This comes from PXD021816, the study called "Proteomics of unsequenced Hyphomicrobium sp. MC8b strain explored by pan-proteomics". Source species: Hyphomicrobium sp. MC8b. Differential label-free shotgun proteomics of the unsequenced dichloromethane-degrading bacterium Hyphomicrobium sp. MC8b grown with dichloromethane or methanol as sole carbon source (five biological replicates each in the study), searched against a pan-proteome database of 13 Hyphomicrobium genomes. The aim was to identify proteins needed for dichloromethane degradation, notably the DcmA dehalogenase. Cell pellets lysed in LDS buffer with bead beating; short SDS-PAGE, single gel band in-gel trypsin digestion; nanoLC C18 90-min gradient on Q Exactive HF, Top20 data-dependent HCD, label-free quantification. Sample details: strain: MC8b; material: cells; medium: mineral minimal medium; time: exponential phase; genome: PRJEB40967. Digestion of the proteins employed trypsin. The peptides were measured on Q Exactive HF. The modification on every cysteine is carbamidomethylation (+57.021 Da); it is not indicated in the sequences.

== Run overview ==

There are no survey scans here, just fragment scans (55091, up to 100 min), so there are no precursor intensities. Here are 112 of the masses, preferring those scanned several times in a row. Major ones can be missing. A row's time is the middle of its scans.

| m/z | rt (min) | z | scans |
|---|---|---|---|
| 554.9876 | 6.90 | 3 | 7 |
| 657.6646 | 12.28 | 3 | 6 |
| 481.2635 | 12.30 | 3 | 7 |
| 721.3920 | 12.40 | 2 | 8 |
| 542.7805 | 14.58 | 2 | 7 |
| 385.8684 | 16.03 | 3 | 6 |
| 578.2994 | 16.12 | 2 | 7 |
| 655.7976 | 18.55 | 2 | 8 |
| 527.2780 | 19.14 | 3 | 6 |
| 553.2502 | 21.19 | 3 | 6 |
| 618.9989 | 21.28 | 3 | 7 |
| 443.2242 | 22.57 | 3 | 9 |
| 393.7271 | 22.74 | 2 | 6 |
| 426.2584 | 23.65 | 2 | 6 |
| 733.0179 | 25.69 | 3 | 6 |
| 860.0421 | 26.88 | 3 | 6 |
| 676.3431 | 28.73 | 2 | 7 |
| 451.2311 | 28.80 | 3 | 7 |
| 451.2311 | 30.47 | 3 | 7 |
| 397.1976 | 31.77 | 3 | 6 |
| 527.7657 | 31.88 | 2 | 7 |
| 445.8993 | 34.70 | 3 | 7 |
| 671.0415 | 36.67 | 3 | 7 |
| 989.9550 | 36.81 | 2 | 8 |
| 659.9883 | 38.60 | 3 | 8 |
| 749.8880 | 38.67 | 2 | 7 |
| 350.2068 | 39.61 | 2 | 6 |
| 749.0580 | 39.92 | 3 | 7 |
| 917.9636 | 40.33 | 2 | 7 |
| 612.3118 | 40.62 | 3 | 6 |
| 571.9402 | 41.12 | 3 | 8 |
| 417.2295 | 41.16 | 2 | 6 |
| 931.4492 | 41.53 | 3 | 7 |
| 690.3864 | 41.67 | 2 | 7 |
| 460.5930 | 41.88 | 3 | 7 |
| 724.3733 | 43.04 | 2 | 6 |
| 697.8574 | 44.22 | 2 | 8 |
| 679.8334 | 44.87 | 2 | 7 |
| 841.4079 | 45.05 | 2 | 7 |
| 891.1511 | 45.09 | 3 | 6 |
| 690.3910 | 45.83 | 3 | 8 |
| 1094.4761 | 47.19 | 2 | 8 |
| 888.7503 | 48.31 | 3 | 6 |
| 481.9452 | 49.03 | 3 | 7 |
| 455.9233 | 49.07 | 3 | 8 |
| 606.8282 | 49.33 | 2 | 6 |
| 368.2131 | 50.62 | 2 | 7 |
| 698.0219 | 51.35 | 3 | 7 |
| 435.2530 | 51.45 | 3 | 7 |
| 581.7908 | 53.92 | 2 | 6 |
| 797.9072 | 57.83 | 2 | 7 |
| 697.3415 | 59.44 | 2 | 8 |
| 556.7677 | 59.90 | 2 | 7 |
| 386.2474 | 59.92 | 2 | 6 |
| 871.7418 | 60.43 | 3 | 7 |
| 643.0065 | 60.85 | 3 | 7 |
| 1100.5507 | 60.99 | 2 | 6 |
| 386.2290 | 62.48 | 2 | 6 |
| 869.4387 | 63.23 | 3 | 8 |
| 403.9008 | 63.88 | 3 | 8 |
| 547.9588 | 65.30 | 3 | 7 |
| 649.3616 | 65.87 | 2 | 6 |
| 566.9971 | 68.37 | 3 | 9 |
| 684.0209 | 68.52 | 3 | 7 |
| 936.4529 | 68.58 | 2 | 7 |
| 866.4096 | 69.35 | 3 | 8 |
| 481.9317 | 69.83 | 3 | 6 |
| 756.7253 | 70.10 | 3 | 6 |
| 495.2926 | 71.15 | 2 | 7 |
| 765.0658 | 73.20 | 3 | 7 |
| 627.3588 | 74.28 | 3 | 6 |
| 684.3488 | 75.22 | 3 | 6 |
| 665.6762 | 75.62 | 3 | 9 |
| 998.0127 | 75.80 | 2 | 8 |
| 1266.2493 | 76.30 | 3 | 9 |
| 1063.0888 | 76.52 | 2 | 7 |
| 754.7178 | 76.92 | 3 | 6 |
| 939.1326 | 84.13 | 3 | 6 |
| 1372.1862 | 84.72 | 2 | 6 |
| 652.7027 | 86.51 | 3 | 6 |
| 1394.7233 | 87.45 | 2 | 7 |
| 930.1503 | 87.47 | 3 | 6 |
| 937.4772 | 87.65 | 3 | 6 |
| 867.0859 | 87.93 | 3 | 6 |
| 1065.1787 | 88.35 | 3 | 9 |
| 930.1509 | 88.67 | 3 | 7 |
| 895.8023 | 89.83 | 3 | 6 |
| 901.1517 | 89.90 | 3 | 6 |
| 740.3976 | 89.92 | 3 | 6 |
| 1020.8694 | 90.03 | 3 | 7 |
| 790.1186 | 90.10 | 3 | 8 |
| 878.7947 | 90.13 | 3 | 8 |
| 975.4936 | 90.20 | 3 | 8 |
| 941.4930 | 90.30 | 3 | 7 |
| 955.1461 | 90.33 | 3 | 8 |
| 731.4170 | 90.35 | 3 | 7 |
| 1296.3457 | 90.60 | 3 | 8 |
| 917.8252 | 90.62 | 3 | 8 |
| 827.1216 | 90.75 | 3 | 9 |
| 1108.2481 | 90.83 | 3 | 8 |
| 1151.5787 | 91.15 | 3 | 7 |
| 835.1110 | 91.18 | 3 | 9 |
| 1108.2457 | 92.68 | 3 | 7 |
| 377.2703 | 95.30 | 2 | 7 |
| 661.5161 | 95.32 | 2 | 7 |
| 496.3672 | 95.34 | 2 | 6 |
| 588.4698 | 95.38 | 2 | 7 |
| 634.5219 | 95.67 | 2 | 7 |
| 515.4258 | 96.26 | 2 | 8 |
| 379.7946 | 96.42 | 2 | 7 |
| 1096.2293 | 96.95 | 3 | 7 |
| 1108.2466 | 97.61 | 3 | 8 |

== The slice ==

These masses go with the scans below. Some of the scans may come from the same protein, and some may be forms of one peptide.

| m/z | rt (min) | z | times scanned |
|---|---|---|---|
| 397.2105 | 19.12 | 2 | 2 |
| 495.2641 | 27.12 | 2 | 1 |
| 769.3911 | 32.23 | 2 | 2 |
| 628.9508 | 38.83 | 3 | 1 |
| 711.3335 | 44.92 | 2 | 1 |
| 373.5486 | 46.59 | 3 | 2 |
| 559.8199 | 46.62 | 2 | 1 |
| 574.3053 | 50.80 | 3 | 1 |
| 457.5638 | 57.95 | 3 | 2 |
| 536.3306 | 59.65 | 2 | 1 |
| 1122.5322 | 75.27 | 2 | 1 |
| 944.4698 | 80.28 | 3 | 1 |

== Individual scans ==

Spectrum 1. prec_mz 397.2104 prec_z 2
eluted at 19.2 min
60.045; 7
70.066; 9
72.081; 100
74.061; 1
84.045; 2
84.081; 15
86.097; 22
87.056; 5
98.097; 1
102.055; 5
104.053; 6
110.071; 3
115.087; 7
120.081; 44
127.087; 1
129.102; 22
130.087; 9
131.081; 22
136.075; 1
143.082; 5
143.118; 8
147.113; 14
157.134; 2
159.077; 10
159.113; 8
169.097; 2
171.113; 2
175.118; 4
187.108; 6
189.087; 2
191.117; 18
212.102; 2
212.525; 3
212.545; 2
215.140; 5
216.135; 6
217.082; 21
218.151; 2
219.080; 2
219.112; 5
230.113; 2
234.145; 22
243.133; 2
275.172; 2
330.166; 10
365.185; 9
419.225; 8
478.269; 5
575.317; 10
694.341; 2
Ions assigned: 147.11: y_1 +K; 234.15: y_2 +S; 365.19: y_3 +M; 478.27: y_4 +L; 694.34: y_6 +SE; 187.11: b_2 +VS; 129.10: y_1-H2O; 130.09: y_1-NH3; 216.14: y_2-H2O; 169.10: b_2-H2O; 159.11: a_2; 189.09: internal SE-CO; 215.14: internal EL-CO; 217.08: internal SE; 219.08: internal MS; 243.13: internal EL; 330.17: internal SEL; 60.05: imm S; 72.08: imm V; 84.05: imm E-H2O; 84.08: imm K-NH3; 86.10: imm L/I; 102.06: imm E; 104.05: imm M
Candidate sequences:
- VSELMSK, 0.99
Source protein: Phenylalanine--tRNA ligase alpha subunit (pheS, A0A1I7MU67, Hyphomicrobium facile)

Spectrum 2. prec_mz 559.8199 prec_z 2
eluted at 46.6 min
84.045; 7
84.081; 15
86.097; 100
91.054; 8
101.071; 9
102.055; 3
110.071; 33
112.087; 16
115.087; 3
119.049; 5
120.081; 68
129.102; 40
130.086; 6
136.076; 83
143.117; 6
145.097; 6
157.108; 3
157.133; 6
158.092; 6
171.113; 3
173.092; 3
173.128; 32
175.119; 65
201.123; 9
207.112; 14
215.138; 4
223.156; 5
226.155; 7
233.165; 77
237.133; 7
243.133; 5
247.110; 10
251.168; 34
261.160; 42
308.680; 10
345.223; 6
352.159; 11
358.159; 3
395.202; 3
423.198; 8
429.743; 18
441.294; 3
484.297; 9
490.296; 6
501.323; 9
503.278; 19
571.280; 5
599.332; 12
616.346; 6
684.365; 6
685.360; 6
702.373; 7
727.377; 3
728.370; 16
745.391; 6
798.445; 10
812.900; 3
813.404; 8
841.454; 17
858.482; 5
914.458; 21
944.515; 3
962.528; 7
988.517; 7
Ions assigned: 175.12: y_1 +R; 501.32: y_4 +AVR; 251.17: y_4²⁺; 616.35: y_5 +D; 308.68: y_5²⁺; 745.39: y_6 +E; 858.48: y_7 +L; 429.74: y_7²⁺; 261.16: b_2 +LF; 503.28: b_4 +LE; 944.52: b_8; 157.11: y_1-H2O; 158.09: y_1-NH3; 484.30: y_4-NH3; 599.33: y_5-NH3; 727.38: y_6-H2O; 728.37: y_6-NH3; 841.45: y_7-NH3; 988.52: y_8-NH3; 233.17: a_2; 143.12: internal AV-CO; 171.11: internal AV; 215.14: internal LE-CO; 243.13: internal LE; 358.16: internal LED; 84.05: imm E-H2O; 86.10: imm L/I; 102.06: imm E; 112.09: imm R-NH3; 120.08: imm F
Candidate sequences:
- LFLEDAVRR, 0.98
Source protein: Bifunctional enzyme IspD/IspF (ispDF, A0A1I7NWF1, Hyphomicrobium facile)

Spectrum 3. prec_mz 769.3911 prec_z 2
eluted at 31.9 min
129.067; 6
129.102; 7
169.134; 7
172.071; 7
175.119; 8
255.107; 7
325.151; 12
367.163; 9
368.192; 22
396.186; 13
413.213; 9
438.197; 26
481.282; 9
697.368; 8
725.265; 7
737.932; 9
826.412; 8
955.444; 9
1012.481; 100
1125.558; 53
Ions assigned: 175.12: y_1 +R; 697.37: y_6; 826.41: y_7 +E; 955.44: y_8 +E; 1012.48: y_9 +G; 1125.56: y_10 +L; 129.07: b_2 +GA; 413.21: b_5 +GNL; 396.19: b_5-NH3; 172.07: internal GN
Candidate sequences:
- GAGNLLGEEQSGHIR, 0.99
Source protein: a variant or close relative of Transcription-repair-coupling factor (mfd, A0A1I7NV52, Hyphomicrobium facile)

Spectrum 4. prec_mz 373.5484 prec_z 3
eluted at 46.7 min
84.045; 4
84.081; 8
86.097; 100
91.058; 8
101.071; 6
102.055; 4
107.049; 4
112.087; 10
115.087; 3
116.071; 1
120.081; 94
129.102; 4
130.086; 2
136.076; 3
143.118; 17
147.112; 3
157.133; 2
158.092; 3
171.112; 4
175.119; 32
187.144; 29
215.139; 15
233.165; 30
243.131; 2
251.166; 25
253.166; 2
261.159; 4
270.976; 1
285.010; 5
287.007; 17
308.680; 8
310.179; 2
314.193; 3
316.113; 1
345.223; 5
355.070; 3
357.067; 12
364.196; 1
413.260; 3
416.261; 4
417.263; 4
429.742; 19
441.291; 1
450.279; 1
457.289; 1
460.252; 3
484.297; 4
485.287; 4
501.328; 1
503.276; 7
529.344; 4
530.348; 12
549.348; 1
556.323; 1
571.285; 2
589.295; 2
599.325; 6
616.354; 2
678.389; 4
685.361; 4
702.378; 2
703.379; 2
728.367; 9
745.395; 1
The same neutral mass as scan 2, in a different charge state and at about the same time. Shared peaks include that scan's b_2, y_1, y_4, y_4²⁺, y_5, y_5²⁺, y_6 and y_7²⁺.
Ions assigned: 175.12: y_1 +R; 501.33: y_4 +AVR; 251.17: y_4²⁺; 616.35: y_5 +D; 308.68: y_5²⁺; 745.40: y_6 +E; 429.74: y_7²⁺ +L; 503.28: y_8²⁺ +F; 261.16: b_2 +LF; 158.09: y_1-NH3; 314.19: y_2-NH3; 413.26: y_3-NH3; 484.30: y_4-NH3; 599.33: y_5-NH3; 728.37: y_6-NH3; 364.20: y_6-H2O²⁺; 233.17: a_2; 143.12: internal AV-CO; 171.11: internal AV; 215.14: internal LE-CO; 243.13: internal LE; 316.11: internal EDA; 84.05: imm E-H2O; 86.10: imm L/I; 102.06: imm E; 112.09: imm R-NH3; 120.08: imm F
Candidate sequences:
- LFLEDAVRR, 0.99
Source protein: Bifunctional enzyme IspD/IspF (ispDF, A0A1I7NWF1, Hyphomicrobium facile)

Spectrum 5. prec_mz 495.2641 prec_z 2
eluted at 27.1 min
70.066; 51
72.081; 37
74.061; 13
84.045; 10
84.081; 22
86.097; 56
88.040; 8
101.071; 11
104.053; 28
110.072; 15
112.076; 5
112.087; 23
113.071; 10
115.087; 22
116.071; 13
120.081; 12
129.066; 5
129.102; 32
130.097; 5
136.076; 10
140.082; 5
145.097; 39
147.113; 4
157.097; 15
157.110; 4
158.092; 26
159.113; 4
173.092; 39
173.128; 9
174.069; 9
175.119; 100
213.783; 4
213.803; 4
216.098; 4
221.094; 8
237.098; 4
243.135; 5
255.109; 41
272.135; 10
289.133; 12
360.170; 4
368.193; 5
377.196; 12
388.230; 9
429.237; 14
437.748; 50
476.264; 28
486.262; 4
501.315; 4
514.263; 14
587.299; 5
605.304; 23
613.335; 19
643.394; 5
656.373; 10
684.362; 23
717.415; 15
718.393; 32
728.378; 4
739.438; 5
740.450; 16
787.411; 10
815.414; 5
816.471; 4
Ions assigned: 175.12: y_1 +R; 377.20: y_3 +AM; 476.26: y_4 +V; 605.30: y_5 +E; 718.39: y_6 +L; 437.75: y_7²⁺ +R; 272.14: b_2 +DR; 514.26: b_4 +LE; 613.34: b_5 +V; 684.36: b_6 +A; 815.41: b_7 +M; 157.11: y_1-H2O; 158.09: y_1-NH3; 289.13: y_2-NH3; 360.17: y_3-NH3; 587.30: y_5-H2O; 429.24: y_7-NH3²⁺; 255.11: b_2-NH3; 368.19: b_3-NH3; 88.04: a_1; 656.37: a_6; 787.41: a_7; 486.26: p-H2O²⁺; 243.14: internal LE; 72.08: imm V; 84.05: imm E-H2O; 86.10: imm L/I; 104.05: imm M; 112.09: imm R-NH3
Candidate sequences:
- DRLEVAMR, 0.99
Source protein: Biopolymer transport protein ExbB/TolQ (SAMN04488557_2643, A0A1I7NMA2, Hyphomicrobium facile)

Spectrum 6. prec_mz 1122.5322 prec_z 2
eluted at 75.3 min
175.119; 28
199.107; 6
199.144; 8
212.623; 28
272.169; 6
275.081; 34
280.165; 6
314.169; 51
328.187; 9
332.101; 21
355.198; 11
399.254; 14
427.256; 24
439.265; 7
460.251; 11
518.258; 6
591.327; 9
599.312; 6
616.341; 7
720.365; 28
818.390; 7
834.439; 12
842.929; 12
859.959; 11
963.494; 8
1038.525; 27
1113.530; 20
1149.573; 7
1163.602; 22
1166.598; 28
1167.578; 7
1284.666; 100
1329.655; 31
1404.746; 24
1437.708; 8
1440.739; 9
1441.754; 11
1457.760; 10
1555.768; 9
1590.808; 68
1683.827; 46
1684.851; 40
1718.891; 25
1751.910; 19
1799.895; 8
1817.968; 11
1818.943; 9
Ions assigned: 175.12: y_1 +R; 460.25: y_4 +GLD; 616.34: y_6 +GV; 834.44: y_8 +AF; 1038.53: y_10 +GF; 1166.60: y_11 +Q; 1329.66: y_12 +Y; 1457.76: y_13 +K; 1683.83: y_15 +PE; 275.08: b_2 +NC; 332.10: b_3 +G; 599.31: y_6-NH3; 963.49: y_9-H2O; 1149.57: y_11-NH3; 1440.74: y_13-NH3; 720.37: y_13-H2O²⁺; 1113.53: p-NH3²⁺; 355.20: internal PEK; 518.26: internal PEKY; 1441.75: y_13-NH3+i
Candidate sequences:
- NCGLDPEKYQGFAFGVGLDR via the M+1 peak, 0.99
Source protein: Phenylalanine--tRNA ligase alpha subunit (pheS, A0A1I7MU67, Hyphomicrobium facile)

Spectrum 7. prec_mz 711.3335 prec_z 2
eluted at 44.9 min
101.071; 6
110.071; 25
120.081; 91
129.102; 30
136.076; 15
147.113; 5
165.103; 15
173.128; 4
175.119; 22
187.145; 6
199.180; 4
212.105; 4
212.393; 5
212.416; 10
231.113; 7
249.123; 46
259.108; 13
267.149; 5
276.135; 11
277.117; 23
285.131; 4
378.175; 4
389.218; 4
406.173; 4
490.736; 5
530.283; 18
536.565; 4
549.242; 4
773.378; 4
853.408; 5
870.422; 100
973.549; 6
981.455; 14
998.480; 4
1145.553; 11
Ions assigned: 175.12: y_1 +R; 530.28: y_4 +AHF; 870.42: y_7 +PNE; 998.48: y_8 +Q; 1145.55: y_9 +F; 277.12: b_2 +EF; 981.46: y_8-NH3; 490.74: y_8-H2O²⁺; 259.11: b_2-H2O; 406.17: b_3-H2O; 249.12: a_2; 212.11: internal PN; 276.14: internal FQ; 549.24: internal PNEAH; 101.07: imm Q; 110.07: imm H; 120.08: imm F
Candidate sequences:
- EFFQPNEAHFR, 0.99
Source protein: Riboflavin biosynthesis protein (SAMN04488557_2617, A0A1I7NLM5, Hyphomicrobium facile)

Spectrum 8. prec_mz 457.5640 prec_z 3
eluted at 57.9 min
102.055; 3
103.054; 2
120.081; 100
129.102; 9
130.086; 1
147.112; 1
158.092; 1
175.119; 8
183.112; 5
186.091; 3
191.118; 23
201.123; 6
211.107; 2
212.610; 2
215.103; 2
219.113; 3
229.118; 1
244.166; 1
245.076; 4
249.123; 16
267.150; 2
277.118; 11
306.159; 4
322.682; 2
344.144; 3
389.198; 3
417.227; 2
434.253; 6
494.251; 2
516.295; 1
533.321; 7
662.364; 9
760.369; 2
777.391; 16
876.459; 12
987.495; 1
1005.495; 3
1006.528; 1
Ions assigned: 175.12: y_1 +R; 306.16: y_2 +M; 434.25: y_3 +K; 533.32: y_4 +V; 662.36: y_5 +E; 777.39: y_6 +D; 389.20: y_6²⁺; 876.46: y_7 +V; 1005.50: y_8 +E; 219.11: b_2 +AF; 158.09: y_1-NH3; 417.23: y_3-NH3; 516.30: y_4-NH3; 322.68: y_5-H2O²⁺; 760.37: y_6-NH3; 987.50: y_8-H2O; 494.25: y_8-H2O²⁺; 191.12: a_2; 201.12: internal EV-CO; 211.11: internal EV-H2O; 215.10: internal VD; 229.12: internal EV; 245.08: internal DE; 249.12: internal FE-CO; 277.12: internal FE; 344.14: internal EVD; 102.06: imm E; 120.08: imm F
Candidate sequences:
- AFFEVDEVKMR, 0.99
Source protein: Phenylalanine--tRNA ligase alpha subunit (pheS, A0A1I7MU67, Hyphomicrobium facile)

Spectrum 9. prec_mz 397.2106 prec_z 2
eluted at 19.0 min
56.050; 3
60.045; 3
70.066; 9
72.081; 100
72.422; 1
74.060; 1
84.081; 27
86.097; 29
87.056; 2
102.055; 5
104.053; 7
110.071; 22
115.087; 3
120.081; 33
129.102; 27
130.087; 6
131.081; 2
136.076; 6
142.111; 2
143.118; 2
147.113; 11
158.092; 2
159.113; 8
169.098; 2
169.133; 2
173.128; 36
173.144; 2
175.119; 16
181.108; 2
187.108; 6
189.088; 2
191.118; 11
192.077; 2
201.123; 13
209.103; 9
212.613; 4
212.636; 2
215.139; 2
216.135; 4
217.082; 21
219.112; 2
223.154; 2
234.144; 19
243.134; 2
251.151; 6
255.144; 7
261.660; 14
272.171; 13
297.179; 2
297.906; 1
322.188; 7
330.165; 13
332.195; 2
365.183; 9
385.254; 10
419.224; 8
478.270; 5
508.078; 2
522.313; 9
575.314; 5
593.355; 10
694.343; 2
The same precursor as scan 1 and at about the same time. Shared peaks include scan 1's b_2, y_1, y_2, y_3, y_4 and y_6.
Ions assigned: 147.11: y_1 +K; 234.14: y_2 +S; 365.18: y_3 +M; 478.27: y_4 +L; 694.34: y_6 +SE; 187.11: b_2 +VS; 129.10: y_1-H2O; 130.09: y_1-NH3; 216.14: y_2-H2O; 169.10: b_2-H2O; 159.11: a_2; 330.17: internal SEL; 60.05: imm S; 72.08: imm V; 84.08: imm K-NH3; 86.10: imm L/I; 102.06: imm E; 104.05: imm M
Candidate sequences:
- VSELMSK, 0.99
Source protein: Phenylalanine--tRNA ligase alpha subunit (pheS, A0A1I7MU67, Hyphomicrobium facile)

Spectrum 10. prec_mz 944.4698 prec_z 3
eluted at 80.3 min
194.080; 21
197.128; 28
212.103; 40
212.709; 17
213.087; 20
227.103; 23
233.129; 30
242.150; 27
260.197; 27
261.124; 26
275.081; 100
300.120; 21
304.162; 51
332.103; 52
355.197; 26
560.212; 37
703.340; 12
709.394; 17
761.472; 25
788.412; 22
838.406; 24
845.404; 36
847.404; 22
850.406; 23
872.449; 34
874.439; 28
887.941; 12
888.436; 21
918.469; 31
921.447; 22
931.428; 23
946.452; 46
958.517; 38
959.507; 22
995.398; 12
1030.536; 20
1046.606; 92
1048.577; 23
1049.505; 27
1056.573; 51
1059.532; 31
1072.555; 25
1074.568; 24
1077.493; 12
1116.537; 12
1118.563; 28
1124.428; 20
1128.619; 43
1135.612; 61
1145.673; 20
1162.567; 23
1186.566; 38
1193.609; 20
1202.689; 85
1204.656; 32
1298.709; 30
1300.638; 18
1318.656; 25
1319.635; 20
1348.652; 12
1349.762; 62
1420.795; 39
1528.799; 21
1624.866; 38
Ions assigned: 260.20: y_2 +LK; 761.47: y_6; 1046.61: y_9 +GLD; 1145.67: y_10 +V; 1202.69: y_11 +G; 1349.76: y_12 +F; 1420.80: y_13 +A; 958.52: y_17²⁺; 1135.61: y_20²⁺ +PEK; 275.08: b_2 +NC; 332.10: b_3 +G; 560.21: b_5 +LD; 355.20: internal PEK; 703.34: internal PEKYQG
Candidate sequences:
- NCGLDPEKYQGFAFGVGLDRLTMLK via the M+2 peak, 0.70
- NCGLDPEKYQ(deam)GFAFGVGLDRLTMLK via the M+1 peak, 0.20
Source protein: Phenylalanine--tRNA ligase alpha subunit (pheS, A0A1I7MU67, Hyphomicrobium facile)

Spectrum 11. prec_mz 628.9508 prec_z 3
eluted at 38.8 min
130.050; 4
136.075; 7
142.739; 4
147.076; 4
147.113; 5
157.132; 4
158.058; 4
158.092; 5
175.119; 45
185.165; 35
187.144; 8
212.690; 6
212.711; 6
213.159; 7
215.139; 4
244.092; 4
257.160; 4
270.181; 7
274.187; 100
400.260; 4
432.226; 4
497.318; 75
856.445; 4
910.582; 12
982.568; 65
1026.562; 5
Ions assigned: none made
Candidate sequences: no peptide assigned

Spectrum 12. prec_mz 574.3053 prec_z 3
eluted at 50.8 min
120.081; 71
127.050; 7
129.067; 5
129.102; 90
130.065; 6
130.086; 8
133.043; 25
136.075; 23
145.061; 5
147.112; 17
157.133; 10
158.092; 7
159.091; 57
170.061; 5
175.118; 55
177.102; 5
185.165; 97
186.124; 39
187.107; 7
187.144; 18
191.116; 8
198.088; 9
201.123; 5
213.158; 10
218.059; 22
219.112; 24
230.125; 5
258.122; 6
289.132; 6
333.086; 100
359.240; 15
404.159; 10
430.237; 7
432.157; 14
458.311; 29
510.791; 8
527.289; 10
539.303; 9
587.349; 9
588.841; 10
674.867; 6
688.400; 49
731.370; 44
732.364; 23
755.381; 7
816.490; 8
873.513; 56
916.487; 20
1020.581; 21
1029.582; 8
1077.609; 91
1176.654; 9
Ions assigned: 175.12: y_1 +R; 359.24: y_3 +AI; 458.31: y_4 +V; 587.35: y_5 +E; 688.40: y_6 +T; 816.49: y_7 +K; 873.51: y_8 +G; 1020.58: y_9 +F; 510.79: y_9²⁺; 1077.61: y_10 +G; 539.30: y_10²⁺; 1176.65: y_11 +V; 588.84: y_11²⁺; 674.87: y_13²⁺ +GD; 213.16: b_2 +LV; 158.09: y_1-NH3; 185.17: a_2; 186.12: internal GK; 218.06: internal CG; 333.09: internal CGD; 432.16: internal VCGD; 120.08: imm F; 133.04: imm C(cam)
Candidate sequences:
- LVCGDVGFGKTEVAIR, 0.50
- LVCGDVGFGKTEVALR, 0.50
Source protein: Transcription-repair-coupling factor (mfd, A0A1I7NV52, Hyphomicrobium facile)

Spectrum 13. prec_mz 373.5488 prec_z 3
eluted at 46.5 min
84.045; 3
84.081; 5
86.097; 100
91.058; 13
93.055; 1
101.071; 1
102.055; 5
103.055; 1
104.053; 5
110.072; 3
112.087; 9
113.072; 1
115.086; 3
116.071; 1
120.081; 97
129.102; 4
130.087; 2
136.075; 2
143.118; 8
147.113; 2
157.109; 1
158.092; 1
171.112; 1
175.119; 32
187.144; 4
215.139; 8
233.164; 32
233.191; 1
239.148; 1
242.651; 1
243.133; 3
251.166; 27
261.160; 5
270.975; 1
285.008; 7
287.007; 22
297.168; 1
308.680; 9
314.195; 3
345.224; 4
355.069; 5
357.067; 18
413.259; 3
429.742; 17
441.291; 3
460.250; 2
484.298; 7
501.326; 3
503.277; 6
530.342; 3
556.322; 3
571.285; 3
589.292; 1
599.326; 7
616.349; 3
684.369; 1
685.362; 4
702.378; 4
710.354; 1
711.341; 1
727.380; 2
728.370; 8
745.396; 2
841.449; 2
Same neutral mass as scan 2, in a different charge state and at about the same time. Recurring here: that scan's b_2, y_1, y_4, y_4²⁺, y_5, y_5²⁺, y_6 and y_7²⁺.
Ions assigned: 175.12: y_1 +R; 501.33: y_4 +AVR; 251.17: y_4²⁺; 616.35: y_5 +D; 308.68: y_5²⁺; 745.40: y_6 +E; 429.74: y_7²⁺ +L; 261.16: b_2 +LF; 157.11: y_1-H2O; 158.09: y_1-NH3; 314.20: y_2-NH3; 413.26: y_3-NH3; 484.30: y_4-NH3; 242.65: y_4-NH3²⁺; 599.33: y_5-NH3; 727.38: y_6-H2O; 728.37: y_6-NH3; 841.45: y_7-NH3; 233.16: a_2; 143.12: internal AV-CO; 171.11: internal AV; 215.14: internal LE-CO; 243.13: internal LE; 84.05: imm E-H2O; 86.10: imm L/I; 102.06: imm E; 112.09: imm R-NH3; 120.08: imm F
Candidate sequences:
- LFLEDAVRR, 0.99
Source protein: Bifunctional enzyme IspD/IspF (ispDF, A0A1I7NWF1, Hyphomicrobium facile)

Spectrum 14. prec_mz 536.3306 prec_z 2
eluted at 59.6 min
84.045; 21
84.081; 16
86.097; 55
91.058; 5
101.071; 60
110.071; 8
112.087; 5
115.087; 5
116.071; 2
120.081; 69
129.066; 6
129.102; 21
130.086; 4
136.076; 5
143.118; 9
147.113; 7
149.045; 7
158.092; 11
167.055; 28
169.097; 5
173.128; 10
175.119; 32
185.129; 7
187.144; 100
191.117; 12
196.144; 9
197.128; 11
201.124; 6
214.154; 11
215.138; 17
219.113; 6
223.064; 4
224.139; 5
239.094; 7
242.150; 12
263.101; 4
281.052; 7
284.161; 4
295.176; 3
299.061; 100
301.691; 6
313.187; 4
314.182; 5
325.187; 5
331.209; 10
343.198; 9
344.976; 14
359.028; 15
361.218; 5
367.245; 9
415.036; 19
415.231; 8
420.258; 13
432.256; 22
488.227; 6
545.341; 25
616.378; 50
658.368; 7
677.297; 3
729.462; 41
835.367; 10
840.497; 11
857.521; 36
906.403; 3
Ions assigned: 175.12: y_1 +R; 331.21: y_3 +GV; 432.26: y_4 +T; 545.34: y_5 +L; 616.38: y_6 +A; 729.46: y_7 +L; 857.52: y_8 +Q; 215.14: b_2 +TL; 343.20: b_3 +Q; 158.09: y_1-NH3; 314.18: y_3-NH3; 415.23: y_4-NH3; 840.50: y_8-NH3; 420.26: y_8-H2O²⁺; 197.13: b_2-H2O; 325.19: b_3-H2O; 187.14: a_2; 185.13: internal LA; 214.15: internal LQ-CO; 242.15: internal LQ; 313.19: internal QLA; 84.05: imm Q-NH3; 86.10: imm L/I; 101.07: imm Q; 112.09: imm R-NH3
Candidate sequences:
- TLQLALTGVR, 0.99
Source protein: Transcription-repair-coupling factor (mfd, A0A1I7NV52, Hyphomicrobium facile)

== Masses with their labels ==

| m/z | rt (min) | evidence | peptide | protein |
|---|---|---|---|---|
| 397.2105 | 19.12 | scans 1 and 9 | VSELMSK | pheS |
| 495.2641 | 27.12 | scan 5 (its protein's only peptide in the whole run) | DRLEVAMR | Biopolymer transport protein ExbB/TolQ (A0A1I7NMA2) (rests on one peptide) |
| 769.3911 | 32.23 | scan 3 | GAGNLLGEEQSGHIR | a variant or close relative of mfd |
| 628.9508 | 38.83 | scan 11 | not assigned | - |
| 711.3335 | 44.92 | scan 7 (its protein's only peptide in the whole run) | EFFQPNEAHFR | Riboflavin biosynthesis protein (A0A1I7NLM5) (rests on one peptide) |
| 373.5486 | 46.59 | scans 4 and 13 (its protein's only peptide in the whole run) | LFLEDAVRR | ispDF (rests on one peptide) |
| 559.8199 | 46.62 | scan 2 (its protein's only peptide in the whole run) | LFLEDAVRR | ispDF (rests on one peptide) |
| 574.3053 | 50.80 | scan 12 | LVCGDVGFGKTEVAIR (I or L uncertain) | mfd |
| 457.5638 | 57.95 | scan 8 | AFFEVDEVKMR | pheS |
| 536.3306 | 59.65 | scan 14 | TLQLALTGVR | mfd |
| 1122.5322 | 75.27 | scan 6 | NCGLDPEKYQGFAFGVGLDR via the M+1 peak | pheS |
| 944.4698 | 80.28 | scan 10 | NCGLDPEKYQGFAFGVGLDRLTMLK via the M+2 peak (uncertain) | pheS |

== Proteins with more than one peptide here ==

- Scans 1, 6, 8, 9 and 10: 4 peptides of Phenylalanine--tRNA ligase alpha subunit (pheS, A0A1I7MU67, Hyphomicrobium facile). These scans cover residues 41-47, 243-253 and 297-321 of its 357 residues.
- Scans 3, 12 and 14: 3 peptides of Transcription-repair-coupling factor (mfd, A0A1I7NV52, Hyphomicrobium facile) or of its close relatives.